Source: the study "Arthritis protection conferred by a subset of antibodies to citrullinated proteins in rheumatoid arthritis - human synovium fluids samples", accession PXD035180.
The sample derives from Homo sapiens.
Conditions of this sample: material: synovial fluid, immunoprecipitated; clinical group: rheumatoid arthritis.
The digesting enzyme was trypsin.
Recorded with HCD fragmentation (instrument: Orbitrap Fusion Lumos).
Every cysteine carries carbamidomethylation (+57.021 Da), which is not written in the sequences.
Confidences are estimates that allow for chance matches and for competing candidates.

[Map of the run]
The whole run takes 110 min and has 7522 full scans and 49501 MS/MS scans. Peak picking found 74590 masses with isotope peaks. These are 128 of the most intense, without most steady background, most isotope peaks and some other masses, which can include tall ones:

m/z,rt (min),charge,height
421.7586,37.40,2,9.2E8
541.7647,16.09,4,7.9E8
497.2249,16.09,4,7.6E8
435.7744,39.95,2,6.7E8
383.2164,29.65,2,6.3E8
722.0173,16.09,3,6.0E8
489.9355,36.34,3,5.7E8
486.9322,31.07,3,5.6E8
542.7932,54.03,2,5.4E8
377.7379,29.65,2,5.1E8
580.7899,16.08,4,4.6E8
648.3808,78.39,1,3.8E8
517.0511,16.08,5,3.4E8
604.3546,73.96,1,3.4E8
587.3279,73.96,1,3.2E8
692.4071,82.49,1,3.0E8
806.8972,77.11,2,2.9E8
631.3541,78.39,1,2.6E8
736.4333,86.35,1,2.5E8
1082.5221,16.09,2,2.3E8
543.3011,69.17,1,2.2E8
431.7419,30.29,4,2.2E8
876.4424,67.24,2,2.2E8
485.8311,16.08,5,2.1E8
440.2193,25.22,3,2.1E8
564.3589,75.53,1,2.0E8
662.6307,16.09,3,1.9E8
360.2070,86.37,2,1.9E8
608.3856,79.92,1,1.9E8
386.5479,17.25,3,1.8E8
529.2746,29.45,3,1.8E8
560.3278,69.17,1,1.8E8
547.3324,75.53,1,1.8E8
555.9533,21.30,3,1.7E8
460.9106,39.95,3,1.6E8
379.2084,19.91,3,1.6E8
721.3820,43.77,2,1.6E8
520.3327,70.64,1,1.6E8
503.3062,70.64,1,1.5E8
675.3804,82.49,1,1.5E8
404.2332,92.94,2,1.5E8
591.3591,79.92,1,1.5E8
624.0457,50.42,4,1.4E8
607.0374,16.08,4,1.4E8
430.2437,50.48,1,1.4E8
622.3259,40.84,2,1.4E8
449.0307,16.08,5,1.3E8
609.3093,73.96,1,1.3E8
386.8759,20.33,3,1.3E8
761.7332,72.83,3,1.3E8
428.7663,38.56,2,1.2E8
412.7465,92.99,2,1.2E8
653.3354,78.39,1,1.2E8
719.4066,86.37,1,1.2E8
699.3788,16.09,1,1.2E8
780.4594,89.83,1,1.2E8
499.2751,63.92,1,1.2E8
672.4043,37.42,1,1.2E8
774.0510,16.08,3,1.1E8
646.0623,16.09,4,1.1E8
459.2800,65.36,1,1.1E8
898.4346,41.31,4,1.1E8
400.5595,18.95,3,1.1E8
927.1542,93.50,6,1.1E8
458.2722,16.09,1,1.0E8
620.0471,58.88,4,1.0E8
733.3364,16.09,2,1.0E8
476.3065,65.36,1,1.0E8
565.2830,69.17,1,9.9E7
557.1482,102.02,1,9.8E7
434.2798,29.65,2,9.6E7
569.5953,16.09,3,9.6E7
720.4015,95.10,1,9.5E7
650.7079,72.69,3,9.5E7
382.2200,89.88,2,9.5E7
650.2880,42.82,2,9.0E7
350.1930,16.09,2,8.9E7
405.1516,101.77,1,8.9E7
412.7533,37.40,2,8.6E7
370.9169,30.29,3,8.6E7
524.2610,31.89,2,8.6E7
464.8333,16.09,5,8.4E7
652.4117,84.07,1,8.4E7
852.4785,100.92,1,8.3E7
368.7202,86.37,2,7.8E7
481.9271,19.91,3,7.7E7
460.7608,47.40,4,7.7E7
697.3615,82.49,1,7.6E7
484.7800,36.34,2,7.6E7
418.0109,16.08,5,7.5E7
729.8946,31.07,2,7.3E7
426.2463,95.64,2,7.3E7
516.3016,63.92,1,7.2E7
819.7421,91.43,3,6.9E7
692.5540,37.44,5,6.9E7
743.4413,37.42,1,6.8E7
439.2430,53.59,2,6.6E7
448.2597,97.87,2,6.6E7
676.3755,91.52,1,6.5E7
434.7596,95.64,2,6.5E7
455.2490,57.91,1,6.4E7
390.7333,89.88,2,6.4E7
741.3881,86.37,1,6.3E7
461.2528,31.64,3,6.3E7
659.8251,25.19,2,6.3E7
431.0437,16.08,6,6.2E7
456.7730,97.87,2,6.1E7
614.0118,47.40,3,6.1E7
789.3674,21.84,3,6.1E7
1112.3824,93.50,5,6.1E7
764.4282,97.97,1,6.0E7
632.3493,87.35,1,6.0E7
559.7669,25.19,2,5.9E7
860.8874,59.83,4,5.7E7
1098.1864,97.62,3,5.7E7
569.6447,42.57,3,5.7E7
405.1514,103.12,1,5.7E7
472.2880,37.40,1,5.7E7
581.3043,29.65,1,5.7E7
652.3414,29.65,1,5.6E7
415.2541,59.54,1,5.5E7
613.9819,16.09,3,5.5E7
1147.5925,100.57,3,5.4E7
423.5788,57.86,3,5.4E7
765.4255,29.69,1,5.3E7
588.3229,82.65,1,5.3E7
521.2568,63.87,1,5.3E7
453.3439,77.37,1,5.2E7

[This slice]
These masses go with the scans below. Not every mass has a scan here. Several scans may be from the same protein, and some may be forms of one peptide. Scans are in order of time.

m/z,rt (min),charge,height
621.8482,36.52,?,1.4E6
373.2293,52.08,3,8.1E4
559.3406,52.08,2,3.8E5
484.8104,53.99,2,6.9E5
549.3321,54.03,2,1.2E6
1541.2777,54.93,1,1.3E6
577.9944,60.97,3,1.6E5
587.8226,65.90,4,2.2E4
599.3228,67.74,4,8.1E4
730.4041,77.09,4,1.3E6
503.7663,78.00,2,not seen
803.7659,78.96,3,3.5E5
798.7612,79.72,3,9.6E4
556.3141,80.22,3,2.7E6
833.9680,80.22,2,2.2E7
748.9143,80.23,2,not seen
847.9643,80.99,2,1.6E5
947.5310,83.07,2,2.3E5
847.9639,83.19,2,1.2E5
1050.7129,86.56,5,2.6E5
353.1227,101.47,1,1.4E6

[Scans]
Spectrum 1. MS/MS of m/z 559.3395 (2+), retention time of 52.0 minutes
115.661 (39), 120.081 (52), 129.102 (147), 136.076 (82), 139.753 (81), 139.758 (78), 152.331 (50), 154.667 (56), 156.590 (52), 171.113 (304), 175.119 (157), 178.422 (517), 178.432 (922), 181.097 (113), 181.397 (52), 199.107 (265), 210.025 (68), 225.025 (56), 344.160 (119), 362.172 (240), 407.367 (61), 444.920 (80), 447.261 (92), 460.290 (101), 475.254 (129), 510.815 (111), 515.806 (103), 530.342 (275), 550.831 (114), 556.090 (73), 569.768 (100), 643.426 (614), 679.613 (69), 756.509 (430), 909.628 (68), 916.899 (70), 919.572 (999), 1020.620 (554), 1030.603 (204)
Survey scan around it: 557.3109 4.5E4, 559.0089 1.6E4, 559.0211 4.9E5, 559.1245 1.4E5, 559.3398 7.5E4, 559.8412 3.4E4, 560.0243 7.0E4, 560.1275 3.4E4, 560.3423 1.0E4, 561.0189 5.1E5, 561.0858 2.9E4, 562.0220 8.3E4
Matched peaks:
175.119,y1
530.342,y4
643.426,y5
756.509,y6
919.572,y7
460.290,y7 2+
1020.620,y8
510.815,y8 2+
199.107,b2
362.172,b3
475.254,b4
181.097,b2-H2O
344.160,b3-H2O
171.113,a2
447.261,a4
550.831,precursor-NH3 2+
136.076,imm Y
Call: PTYILNIKR (secure)

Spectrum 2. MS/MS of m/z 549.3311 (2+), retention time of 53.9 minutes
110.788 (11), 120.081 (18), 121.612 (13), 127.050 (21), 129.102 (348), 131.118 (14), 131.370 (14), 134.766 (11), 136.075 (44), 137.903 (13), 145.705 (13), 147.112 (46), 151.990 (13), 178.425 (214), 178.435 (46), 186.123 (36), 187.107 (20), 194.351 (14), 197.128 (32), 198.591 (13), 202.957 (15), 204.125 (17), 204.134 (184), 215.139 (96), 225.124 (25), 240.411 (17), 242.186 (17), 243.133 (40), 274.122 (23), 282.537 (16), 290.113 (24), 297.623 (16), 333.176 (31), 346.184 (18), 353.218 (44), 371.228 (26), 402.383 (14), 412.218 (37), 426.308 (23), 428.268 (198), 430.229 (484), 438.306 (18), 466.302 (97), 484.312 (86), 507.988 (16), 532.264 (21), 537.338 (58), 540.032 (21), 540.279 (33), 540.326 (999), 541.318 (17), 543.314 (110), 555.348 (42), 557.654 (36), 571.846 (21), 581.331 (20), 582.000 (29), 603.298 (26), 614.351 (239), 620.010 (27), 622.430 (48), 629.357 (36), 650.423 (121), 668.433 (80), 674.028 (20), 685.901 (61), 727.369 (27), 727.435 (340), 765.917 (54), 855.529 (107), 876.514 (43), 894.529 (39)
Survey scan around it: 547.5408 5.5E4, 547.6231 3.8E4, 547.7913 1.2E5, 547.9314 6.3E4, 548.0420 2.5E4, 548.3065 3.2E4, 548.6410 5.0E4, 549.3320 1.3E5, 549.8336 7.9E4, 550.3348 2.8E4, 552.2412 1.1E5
Matched peaks:
147.112,y1
204.134,y2
333.176,y3
430.229,y4
543.314,y5
614.351,y6
727.435,y7
855.529,y8
428.268,y8 2+
243.133,b2
371.228,b3
484.312,b4
555.348,b5
668.433,b6
894.529,b8
129.102,y1-H2O
186.123,y2-H2O
187.107,y2-NH3
412.218,y4-H2O
225.124,b2-H2O
353.218,b3-H2O
466.302,b4-H2O
537.338,b5-H2O
650.423,b6-H2O
876.514,b8-H2O
215.139,a2
540.326,precursor-H2O 2+
242.186,int. LK
426.308,int. LKLA
Call: ELKLAIPEGK (secure)

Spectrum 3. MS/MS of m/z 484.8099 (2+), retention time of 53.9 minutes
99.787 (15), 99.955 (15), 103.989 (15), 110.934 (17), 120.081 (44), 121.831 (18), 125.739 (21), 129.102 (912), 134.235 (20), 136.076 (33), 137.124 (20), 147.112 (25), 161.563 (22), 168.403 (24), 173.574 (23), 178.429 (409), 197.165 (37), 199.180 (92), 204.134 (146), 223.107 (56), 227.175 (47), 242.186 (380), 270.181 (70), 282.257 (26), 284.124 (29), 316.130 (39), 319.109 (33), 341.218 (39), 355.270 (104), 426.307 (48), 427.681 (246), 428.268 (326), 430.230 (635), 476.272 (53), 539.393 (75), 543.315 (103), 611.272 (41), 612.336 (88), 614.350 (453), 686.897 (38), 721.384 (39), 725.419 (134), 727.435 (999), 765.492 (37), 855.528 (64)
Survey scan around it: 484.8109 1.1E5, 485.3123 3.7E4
Against scan 2, the neutral mass is about 129.04 Da lighter. The peaks in common include scan 2's y1, y2, y4, y5, y6, y7, y8 and y8 2+. Shifted by that mass: that scan's b3 to 242.186 (b2 here), b4 to 355.270 (b3 here), b5 to 426.307 (b4 here), b6 to 539.393 (b5 here), b8 to 765.492 (b7 here).
Matched peaks:
147.112,y1
204.134,y2
430.230,y4
543.315,y5
614.350,y6
727.435,y7
855.528,y8
428.268,y8 2+
242.186,b2
355.270,b3
426.307,b4
539.393,b5
765.492,b7
129.102,y1-H2O
284.124,int. PEG
Call: LKLAIPEGK (secure)

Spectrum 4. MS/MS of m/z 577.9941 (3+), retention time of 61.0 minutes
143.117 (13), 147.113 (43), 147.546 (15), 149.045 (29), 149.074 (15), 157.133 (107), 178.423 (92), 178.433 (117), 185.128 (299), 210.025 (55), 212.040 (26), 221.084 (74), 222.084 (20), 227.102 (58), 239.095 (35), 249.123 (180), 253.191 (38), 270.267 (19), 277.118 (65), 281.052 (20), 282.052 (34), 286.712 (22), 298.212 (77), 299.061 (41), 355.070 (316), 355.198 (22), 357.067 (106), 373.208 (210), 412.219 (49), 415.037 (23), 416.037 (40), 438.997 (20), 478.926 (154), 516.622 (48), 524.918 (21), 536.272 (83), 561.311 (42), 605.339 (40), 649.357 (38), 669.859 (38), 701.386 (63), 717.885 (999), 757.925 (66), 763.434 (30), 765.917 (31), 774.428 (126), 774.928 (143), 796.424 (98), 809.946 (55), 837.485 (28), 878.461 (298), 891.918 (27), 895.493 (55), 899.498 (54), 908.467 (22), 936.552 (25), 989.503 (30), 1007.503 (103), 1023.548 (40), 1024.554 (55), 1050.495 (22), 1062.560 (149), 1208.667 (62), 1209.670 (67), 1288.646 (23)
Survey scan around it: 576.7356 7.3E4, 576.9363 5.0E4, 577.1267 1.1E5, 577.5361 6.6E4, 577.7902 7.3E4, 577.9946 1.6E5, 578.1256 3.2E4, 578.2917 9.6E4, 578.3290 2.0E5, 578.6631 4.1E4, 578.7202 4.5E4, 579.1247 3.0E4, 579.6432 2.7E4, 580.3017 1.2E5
Matched peaks:
147.113,y1
373.208,y3
536.272,y4
649.357,y5
796.424,y6
895.493,y7
1023.548,y8
1208.667,y10
717.885,y12 2+
478.926,y12 3+
774.428,y13 2+
516.622,y13 3+
809.946,y14 2+
185.128,b2
298.212,b3
837.485,b8
936.552,b9
355.198,y3-H2O
878.461,y7-NH3
765.917,y13-NH3 2+
157.133,a2
227.102,int. PE
412.219,int. PEGK
774.928,y13 2+ iso1
1209.670,y10 iso1
Call: LAIPEGKQVFLYPEK (secure)

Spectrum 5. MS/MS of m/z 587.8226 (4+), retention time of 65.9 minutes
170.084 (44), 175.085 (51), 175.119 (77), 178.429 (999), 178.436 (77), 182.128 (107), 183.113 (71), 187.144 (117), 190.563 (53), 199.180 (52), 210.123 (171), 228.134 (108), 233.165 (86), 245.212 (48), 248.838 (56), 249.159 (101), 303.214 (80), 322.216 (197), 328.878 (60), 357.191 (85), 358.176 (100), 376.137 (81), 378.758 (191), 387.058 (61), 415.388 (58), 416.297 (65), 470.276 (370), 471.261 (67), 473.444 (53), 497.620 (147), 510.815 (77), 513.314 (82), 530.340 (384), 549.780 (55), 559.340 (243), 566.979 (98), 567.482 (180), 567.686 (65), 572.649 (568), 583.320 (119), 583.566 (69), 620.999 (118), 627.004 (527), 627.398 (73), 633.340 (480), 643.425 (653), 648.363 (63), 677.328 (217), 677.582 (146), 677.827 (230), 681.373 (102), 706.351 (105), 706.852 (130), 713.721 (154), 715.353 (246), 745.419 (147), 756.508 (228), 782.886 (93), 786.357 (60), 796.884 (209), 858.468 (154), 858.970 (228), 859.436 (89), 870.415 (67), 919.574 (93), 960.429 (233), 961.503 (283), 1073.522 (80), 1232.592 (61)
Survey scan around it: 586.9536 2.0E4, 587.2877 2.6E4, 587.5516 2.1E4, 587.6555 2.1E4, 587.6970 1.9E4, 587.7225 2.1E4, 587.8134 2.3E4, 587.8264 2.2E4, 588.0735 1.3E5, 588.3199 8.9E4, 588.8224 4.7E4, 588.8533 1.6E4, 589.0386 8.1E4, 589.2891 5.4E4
Matched peaks: no ion series assigned
Call: no confident match

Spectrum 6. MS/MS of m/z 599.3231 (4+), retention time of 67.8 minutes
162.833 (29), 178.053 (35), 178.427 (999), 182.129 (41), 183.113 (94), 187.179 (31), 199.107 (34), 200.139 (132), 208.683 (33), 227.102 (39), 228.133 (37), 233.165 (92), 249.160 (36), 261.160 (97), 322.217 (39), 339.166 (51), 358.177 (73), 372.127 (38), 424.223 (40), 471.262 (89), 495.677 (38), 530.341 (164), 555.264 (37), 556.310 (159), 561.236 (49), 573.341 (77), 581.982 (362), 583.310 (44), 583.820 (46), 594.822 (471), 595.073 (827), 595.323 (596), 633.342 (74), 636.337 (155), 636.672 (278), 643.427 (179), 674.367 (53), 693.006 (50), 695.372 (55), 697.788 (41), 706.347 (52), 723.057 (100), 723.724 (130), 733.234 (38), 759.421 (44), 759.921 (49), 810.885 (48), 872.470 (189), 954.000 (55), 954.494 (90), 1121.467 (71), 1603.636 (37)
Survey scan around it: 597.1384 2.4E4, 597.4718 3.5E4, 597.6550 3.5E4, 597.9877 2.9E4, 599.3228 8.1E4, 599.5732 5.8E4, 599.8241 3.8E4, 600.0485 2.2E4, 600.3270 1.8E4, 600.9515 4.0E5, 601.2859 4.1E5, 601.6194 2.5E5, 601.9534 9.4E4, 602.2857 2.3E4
Matched peaks:
530.341,y4
643.427,y5
322.217,y5 2+
573.341,y9 2+
695.372,y11 2+
759.421,y12 2+
872.470,y14 2+
581.982,y14 3+
954.000,y15 2+
636.337,y15 3+
723.057,y17 3+
228.133,b2
358.177,b3-NH3
471.262,b4-NH3
633.342,b5-H2O
810.885,b13-H2O 2+
200.139,a2
594.822,precursor-H2O 4+
595.073,precursor-NH3 4+
199.107,int. PE-CO
227.102,int. PE
233.165,int. FL-CO
261.160,int. FL
424.223,int. FLY
595.323,precursor-NH3 4+ iso1
636.672,y15 3+ iso1
759.921,y12 2+ iso1
954.494,y15 2+ iso1
Call: QVFLYPEKDEPT(+27.99)YILNIKR (outside chance)

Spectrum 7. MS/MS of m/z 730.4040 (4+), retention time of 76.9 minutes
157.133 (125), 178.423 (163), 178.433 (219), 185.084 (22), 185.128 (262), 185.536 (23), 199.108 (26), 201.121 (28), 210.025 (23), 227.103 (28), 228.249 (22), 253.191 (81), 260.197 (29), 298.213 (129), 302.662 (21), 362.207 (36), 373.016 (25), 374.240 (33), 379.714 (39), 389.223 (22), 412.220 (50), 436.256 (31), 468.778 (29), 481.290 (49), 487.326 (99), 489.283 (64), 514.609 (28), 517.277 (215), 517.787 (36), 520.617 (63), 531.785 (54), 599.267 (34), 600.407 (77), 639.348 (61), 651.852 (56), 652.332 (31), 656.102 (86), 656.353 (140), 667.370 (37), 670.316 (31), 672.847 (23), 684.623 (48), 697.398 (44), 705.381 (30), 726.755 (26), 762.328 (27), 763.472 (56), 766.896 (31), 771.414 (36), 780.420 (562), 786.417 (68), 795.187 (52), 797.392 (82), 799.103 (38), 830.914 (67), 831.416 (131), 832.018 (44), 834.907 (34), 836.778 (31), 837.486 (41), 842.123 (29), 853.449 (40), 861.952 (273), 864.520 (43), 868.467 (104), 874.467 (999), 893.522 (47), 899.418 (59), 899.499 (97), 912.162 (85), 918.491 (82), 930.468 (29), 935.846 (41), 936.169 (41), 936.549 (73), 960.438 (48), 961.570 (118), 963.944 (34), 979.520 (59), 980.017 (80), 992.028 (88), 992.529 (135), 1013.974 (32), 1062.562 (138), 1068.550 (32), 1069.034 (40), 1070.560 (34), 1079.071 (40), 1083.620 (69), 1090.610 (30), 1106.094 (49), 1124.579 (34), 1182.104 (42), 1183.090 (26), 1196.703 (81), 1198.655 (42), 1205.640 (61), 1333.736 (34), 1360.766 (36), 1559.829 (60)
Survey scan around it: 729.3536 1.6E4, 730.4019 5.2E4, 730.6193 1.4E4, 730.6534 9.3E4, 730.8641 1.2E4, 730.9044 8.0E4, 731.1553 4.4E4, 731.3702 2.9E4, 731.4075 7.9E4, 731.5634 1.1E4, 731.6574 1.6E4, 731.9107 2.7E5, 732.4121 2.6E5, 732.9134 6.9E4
Compared with scan 4, this peptide measures about 1186.63 Da heavier. The peaks in common include scan 4's b2, b3, b8 and b9. Moved by the same mass, divided by the ion's charge: scan 4's y1 to 1333.736 (y11 here), y3 to 1559.829 (y13 here), y12 3+ to 874.467 (y22 3+ here), y13 3+ to 912.162 (y23 3+ here).
Matched peaks:
260.197,y2
374.240,y3
487.326,y4
600.407,y5
763.472,y6
864.520,y7
961.570,y8
481.290,y8 2+
1090.610,y9
1205.640,y10
1333.736,y11
667.370,y11 2+
1559.829,y13
780.420,y13 2+
520.617,y13 3+
861.952,y14 2+
918.491,y15 2+
992.028,y16 2+
799.103,y20 3+
842.123,y21 3+
874.467,y22 3+
656.102,y22 4+
912.162,y23 3+
935.846,y24 3+
185.128,b2
298.213,b3
837.486,b8
936.549,b9
468.778,b9 2+
1083.620,b10
1196.703,b11
979.520,b17 2+
771.414,y13-H2O 2+
157.133,a2
199.108,int. PT
227.103,int. PE
412.220,int. PEGK
599.267,int. PEKDE
639.348,int. PEGKQV
656.353,y22 4+ iso1
980.017,b17 2+ iso1
992.529,y16 2+ iso1
Call: LAIPEGKQVFLYPEKDEPTYILNIK (secure)

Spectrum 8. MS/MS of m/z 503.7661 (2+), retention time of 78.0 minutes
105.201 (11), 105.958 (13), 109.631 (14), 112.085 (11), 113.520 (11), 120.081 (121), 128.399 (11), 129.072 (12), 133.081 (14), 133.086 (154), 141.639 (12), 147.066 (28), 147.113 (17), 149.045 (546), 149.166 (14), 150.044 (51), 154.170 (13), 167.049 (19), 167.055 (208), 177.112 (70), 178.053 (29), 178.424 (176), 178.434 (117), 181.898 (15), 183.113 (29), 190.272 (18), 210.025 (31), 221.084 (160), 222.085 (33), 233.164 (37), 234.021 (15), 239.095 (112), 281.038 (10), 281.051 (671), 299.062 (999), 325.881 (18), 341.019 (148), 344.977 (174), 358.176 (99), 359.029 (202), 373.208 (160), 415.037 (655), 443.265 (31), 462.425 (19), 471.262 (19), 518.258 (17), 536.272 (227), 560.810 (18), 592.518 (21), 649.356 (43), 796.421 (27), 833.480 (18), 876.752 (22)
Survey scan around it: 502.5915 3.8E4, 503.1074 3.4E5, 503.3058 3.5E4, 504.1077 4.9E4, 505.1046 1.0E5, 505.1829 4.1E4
Relative to scan 4, the neutral mass is about 725.44 Da lighter. Recurring here: that scan's y1, y3, y4, y5 and y6.
Matched peaks:
147.113,y1
373.208,y3
536.272,y4
649.356,y5
796.421,y6
358.176,b3
471.262,b4
518.258,y4-H2O
183.113,a2
443.265,a4
120.081,imm F
Call: (-17.03)-QVFLYPEK (probable)

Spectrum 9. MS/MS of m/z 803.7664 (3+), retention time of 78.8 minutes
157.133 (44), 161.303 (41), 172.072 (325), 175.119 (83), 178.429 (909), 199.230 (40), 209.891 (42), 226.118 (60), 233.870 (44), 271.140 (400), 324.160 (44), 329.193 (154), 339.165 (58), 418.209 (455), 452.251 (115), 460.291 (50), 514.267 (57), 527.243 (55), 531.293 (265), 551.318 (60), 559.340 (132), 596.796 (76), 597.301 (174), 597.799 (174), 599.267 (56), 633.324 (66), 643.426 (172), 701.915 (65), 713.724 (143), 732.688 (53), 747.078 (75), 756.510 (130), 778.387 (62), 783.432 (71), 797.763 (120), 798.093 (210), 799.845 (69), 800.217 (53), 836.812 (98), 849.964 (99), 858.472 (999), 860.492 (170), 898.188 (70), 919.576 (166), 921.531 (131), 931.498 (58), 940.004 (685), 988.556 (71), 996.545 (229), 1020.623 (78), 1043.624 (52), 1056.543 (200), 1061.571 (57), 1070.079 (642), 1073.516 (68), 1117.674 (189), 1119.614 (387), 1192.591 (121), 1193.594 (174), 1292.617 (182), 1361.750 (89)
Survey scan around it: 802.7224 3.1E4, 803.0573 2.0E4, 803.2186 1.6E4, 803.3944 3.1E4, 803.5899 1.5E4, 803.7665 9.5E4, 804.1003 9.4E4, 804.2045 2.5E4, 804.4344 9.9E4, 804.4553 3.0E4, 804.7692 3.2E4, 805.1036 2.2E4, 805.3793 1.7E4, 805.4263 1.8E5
Against scan 1, the neutral mass is about 1291.61 Da heavier. The peaks in common include scan 1's y1, y5, y6, y7, y7 2+ and y8.
Matched peaks:
175.119,y1
643.426,y5
756.510,y6
919.576,y7
460.291,y7 2+
1020.623,y8
1117.674,y9
559.340,y9 2+
1361.750,y11
858.472,y14 2+
940.004,y15 2+
996.545,y16 2+
1070.079,y17 2+
713.724,y17 3+
1119.614,y18 2+
172.072,b1
271.140,b2
418.209,b3
531.293,b4
1292.617,b10
849.964,y14-NH3 2+
931.498,y15-NH3 2+
1061.571,y17-NH3 2+
514.267,b4-NH3
797.763,precursor-H2O 3+
798.093,precursor-NH3 3+
599.267,int. PEKDE
Call: (+43.01)-QVFLYPEKDEPTYILNIKR (probable)

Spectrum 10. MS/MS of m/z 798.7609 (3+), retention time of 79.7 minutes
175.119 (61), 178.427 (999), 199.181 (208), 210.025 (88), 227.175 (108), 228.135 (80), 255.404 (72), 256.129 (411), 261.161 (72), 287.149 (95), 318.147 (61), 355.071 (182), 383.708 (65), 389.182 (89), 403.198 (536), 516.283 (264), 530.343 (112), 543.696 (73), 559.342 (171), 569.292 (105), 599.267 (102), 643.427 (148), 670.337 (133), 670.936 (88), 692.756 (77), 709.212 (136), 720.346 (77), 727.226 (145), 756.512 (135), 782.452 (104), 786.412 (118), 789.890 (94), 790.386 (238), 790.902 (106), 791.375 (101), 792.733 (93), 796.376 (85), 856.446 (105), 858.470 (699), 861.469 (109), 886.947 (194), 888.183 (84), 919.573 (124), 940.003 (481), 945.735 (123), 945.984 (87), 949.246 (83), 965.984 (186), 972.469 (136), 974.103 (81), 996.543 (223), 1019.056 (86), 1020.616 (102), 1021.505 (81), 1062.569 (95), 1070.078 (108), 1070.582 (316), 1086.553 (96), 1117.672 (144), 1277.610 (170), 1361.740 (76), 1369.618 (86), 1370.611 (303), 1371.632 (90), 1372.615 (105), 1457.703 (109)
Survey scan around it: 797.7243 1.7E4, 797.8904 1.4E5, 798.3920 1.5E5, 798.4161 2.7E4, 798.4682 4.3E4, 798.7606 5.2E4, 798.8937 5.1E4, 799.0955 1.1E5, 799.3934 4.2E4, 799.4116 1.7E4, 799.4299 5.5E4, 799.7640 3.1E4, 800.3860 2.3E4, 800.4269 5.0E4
Relative to scan 9, the neutral mass is about 15.02 Da lighter. Recurring here: that scan's y8, y9, y9 2+, y11, y14 2+, y15 2+, y16 2+ and y17 2+. Moved by the same mass: that scan's b2 to 256.129, b3 to 403.198, b4 to 516.283, b10 to 1277.610.
Matched peaks:
175.119,y1
530.343,y4
643.427,y5
756.512,y6
919.573,y7
1020.616,y8
1117.672,y9
559.342,y9 2+
1361.740,y11
858.470,y14 2+
940.003,y15 2+
996.543,y16 2+
1070.078,y17 2+
256.129,b2
403.198,b3
516.283,b4
1277.610,b10
1457.703,b12-H2O
228.135,a2
599.267,int. PEKDE
Call: (+27.99)-QVFLYPEKDEPTYILNIKR (probable)

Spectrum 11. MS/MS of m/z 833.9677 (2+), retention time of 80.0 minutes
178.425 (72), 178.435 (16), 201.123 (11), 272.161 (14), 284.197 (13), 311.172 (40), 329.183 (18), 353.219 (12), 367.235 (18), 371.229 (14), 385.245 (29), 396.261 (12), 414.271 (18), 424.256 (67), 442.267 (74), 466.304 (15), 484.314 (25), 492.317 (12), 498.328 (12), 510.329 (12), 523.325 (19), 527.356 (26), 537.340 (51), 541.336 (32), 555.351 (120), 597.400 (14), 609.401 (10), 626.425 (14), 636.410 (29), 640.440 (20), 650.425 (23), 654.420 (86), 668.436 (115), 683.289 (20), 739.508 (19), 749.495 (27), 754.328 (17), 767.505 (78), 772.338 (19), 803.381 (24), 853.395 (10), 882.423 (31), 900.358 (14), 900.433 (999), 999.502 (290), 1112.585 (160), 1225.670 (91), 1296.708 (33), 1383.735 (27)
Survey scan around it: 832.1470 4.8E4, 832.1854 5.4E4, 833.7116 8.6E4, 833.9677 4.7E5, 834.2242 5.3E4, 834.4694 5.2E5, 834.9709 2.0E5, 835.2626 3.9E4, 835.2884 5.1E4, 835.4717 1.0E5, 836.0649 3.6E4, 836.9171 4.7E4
Matched peaks:
803.381,y7
900.433,y8
999.502,y9
1112.585,y10
1225.670,y11
1296.708,y12
1383.735,y13
284.197,b3
371.229,b4
442.267,b5
555.351,b6
668.436,b7
767.505,b8
201.123,y2-NH3
329.183,y3-H2O
882.423,y8-H2O
353.219,b4-H2O
424.256,b5-H2O
537.340,b6-H2O
650.425,b7-H2O
749.495,b8-H2O
414.271,a5
527.356,a6
640.440,a7
739.508,a8
272.161,int. ISA
385.245,int. IISA
683.289,int. PPETEE
Call: GIISALLVPPETEEAK (probable)

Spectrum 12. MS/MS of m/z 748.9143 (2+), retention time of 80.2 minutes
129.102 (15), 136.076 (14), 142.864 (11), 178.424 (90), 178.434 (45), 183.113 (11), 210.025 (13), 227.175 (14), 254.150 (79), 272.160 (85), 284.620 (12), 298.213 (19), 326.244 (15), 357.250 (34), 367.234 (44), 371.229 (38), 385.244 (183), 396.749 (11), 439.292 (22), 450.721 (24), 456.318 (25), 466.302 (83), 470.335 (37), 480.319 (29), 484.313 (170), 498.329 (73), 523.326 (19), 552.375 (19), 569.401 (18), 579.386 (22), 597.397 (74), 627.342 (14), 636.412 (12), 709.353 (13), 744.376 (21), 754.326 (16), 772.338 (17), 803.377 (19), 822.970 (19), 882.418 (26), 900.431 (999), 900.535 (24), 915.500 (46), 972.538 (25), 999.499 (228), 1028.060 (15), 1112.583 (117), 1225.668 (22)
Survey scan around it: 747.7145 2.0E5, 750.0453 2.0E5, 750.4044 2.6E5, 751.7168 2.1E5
Relative to scan 11, the neutral mass is about 170.11 Da lighter. Shared peaks include scan 11's y7, y8, y9, y10 and y11. Shifted by that mass: that scan's b5 to 272.160 (b3 here), b6 to 385.244 (b4 here), b7 to 498.329 (b5 here), b8 to 597.397 (b6 here).
Matched peaks:
803.377,y7
900.431,y8
450.721,y8 2+
999.499,y9
1112.583,y10
1225.668,y11
272.160,b3
385.244,b4
498.329,b5
597.397,b6
129.102,y1-H2O
882.418,y8-H2O
183.113,b2-H2O
254.150,b3-H2O
367.234,b4-H2O
480.319,b5-H2O
579.386,b6-H2O
357.250,a4
470.335,a5
569.401,a6
227.175,int. LL
298.213,int. ALL
326.244,int. LLV
Call: ISALLVPPETEEAK (probable)

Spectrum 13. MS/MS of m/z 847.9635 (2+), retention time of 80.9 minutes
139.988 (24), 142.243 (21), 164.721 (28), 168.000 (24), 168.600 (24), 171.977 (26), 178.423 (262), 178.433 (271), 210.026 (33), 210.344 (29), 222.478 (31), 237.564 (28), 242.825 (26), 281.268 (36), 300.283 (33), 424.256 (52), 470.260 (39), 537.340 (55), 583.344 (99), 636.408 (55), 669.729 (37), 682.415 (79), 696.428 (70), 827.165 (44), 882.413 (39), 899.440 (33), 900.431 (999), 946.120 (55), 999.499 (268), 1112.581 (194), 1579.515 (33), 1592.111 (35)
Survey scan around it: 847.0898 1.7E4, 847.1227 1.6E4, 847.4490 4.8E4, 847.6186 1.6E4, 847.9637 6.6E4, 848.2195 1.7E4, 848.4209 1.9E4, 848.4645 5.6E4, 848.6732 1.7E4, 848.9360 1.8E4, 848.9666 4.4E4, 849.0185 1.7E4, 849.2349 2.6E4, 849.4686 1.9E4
Matched peaks:
900.431,y8
999.499,y9
1112.581,y10
470.260,b5
583.344,b6
696.428,b7
882.413,y8-H2O
Call: GIIS(+27.99)ALLVPPETEEAK (outside chance); else (+27.99)-GIISALLVPPETEEAK (outside chance)
The fragments leave the site open.

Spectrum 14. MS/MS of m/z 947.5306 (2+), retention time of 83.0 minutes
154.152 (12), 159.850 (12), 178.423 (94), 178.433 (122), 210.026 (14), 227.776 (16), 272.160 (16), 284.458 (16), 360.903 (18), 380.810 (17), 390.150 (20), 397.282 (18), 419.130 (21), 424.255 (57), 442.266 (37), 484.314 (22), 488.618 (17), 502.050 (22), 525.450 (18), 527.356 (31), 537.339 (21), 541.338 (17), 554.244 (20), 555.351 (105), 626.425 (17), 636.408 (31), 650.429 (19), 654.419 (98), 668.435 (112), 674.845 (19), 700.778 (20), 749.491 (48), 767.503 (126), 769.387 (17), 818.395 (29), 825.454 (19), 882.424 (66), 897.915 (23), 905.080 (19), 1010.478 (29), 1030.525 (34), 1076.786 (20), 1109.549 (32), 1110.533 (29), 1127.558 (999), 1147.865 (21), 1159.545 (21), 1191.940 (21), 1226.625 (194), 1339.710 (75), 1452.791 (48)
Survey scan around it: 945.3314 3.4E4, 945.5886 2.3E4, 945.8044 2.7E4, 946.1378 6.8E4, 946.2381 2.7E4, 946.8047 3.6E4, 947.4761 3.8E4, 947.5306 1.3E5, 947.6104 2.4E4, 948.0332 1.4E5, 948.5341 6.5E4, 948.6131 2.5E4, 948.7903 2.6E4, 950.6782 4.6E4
Compared with scan 11, this peptide measures about 227.13 Da heavier. Shared peaks include that scan's b5, b6, b7 and b8. Moved by the same mass: scan 11's y8 to 1127.558 (y10 here), y9 to 1226.625 (y11 here), y10 to 1339.710 (y12 here), y11 to 1452.791 (y13 here).
Matched peaks:
1127.558,y10
1226.625,y11
1339.710,y12
1452.791,y13
442.266,b5
555.351,b6
668.435,b7
767.503,b8
1109.549,y10-H2O
1110.533,y10-NH3
424.255,b5-H2O
537.339,b6-H2O
650.429,b7-H2O
749.491,b8-H2O
527.356,a6
272.160,int. ISA
397.282,int. ALLV
554.244,int. PPETE
Call: GIISALLVPPETEEAKQV (probable)

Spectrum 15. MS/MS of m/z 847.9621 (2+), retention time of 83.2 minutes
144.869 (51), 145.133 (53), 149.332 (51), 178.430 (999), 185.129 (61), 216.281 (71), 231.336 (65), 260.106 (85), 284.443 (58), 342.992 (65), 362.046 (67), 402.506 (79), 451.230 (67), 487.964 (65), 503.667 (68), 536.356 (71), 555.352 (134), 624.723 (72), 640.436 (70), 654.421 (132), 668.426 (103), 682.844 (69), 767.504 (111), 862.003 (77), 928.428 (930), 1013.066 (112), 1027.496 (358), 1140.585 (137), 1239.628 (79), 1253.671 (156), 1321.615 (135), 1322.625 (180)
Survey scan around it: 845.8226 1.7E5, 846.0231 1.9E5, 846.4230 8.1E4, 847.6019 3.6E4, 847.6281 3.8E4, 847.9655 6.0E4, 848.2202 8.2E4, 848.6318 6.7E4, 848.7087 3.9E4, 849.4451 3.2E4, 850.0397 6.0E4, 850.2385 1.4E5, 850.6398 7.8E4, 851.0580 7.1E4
Matched peaks:
928.428,y8
1027.496,y9
1140.585,y10
1253.671,y11
555.352,b6
767.504,b8
Call: GIISALLVPPET(+27.99)EEAK (outside chance)

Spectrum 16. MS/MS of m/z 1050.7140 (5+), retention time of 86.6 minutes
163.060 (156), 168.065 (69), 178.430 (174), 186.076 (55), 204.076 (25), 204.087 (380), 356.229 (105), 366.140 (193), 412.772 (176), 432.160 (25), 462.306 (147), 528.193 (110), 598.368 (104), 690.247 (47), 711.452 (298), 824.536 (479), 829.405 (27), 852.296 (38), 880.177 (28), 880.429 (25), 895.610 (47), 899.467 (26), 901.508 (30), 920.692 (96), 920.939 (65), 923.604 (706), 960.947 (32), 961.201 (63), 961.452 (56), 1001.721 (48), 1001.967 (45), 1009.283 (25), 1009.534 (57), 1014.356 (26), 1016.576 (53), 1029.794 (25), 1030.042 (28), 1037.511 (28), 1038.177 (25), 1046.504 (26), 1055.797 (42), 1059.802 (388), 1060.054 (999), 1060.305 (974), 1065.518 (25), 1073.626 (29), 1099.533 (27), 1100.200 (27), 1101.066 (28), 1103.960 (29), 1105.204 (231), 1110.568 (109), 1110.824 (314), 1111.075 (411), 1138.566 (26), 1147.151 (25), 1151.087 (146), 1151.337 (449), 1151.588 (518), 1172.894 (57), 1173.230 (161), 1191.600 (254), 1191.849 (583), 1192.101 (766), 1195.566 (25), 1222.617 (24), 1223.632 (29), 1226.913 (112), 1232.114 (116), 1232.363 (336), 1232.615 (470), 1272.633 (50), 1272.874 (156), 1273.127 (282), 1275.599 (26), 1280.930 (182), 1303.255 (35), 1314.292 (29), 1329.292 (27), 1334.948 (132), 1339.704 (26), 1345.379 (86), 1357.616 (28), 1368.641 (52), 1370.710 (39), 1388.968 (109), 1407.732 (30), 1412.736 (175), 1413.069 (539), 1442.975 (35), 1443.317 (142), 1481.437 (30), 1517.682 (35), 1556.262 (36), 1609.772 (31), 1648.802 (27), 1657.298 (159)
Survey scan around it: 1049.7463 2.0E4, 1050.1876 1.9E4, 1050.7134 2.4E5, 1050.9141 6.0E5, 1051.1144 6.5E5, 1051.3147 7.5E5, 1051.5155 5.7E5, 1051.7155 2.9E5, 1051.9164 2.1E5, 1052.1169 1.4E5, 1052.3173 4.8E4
Matched peaks: no ion series assigned
Call: no peptide assigned

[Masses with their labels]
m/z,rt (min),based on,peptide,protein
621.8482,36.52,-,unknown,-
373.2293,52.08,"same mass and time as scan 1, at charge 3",PTYILNIKR,APOB
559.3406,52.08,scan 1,PTYILNIKR,APOB
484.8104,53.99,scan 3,LKLAIPEGK,APOB
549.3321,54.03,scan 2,ELKLAIPEGK,APOB
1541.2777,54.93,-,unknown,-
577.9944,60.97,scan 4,LAIPEGKQVFLYPEK,APOB
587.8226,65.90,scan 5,unknown,-
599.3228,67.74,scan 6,QVFLYPEKDEPT(+27.99)YILNIKR (only a guess),"APOB, if the peptide is right"
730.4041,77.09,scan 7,LAIPEGKQVFLYPEKDEPTYILNIK,APOB
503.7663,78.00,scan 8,(-17.03)-QVFLYPEK,APOB
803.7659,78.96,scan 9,(+43.01)-QVFLYPEKDEPTYILNIKR,APOB
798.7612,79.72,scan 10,(+27.99)-QVFLYPEKDEPTYILNIKR,APOB
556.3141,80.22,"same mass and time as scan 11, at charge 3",GIISALLVPPETEEAK,APOB
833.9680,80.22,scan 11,GIISALLVPPETEEAK,APOB
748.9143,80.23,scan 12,ISALLVPPETEEAK,APOB
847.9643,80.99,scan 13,GIIS(+27.99)ALLVPPETEEAK (only a guess),"APOB, if the peptide is right"
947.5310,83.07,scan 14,GIISALLVPPETEEAKQV,APOB
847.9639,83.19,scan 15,GIISALLVPPET(+27.99)EEAK (only a guess),"APOB, if the peptide is right"
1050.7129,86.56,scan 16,unknown,-
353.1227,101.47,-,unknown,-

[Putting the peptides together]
- Scans 1, 2, 3, 4, 7, 8, 9, 10, 11, 12 and 14: 10 peptides of Apolipoprotein B-100 (APOB, P04114). These scans cover residues 130-176 of its 4563 residues. Scans 6, 13 and 15 may belong here too.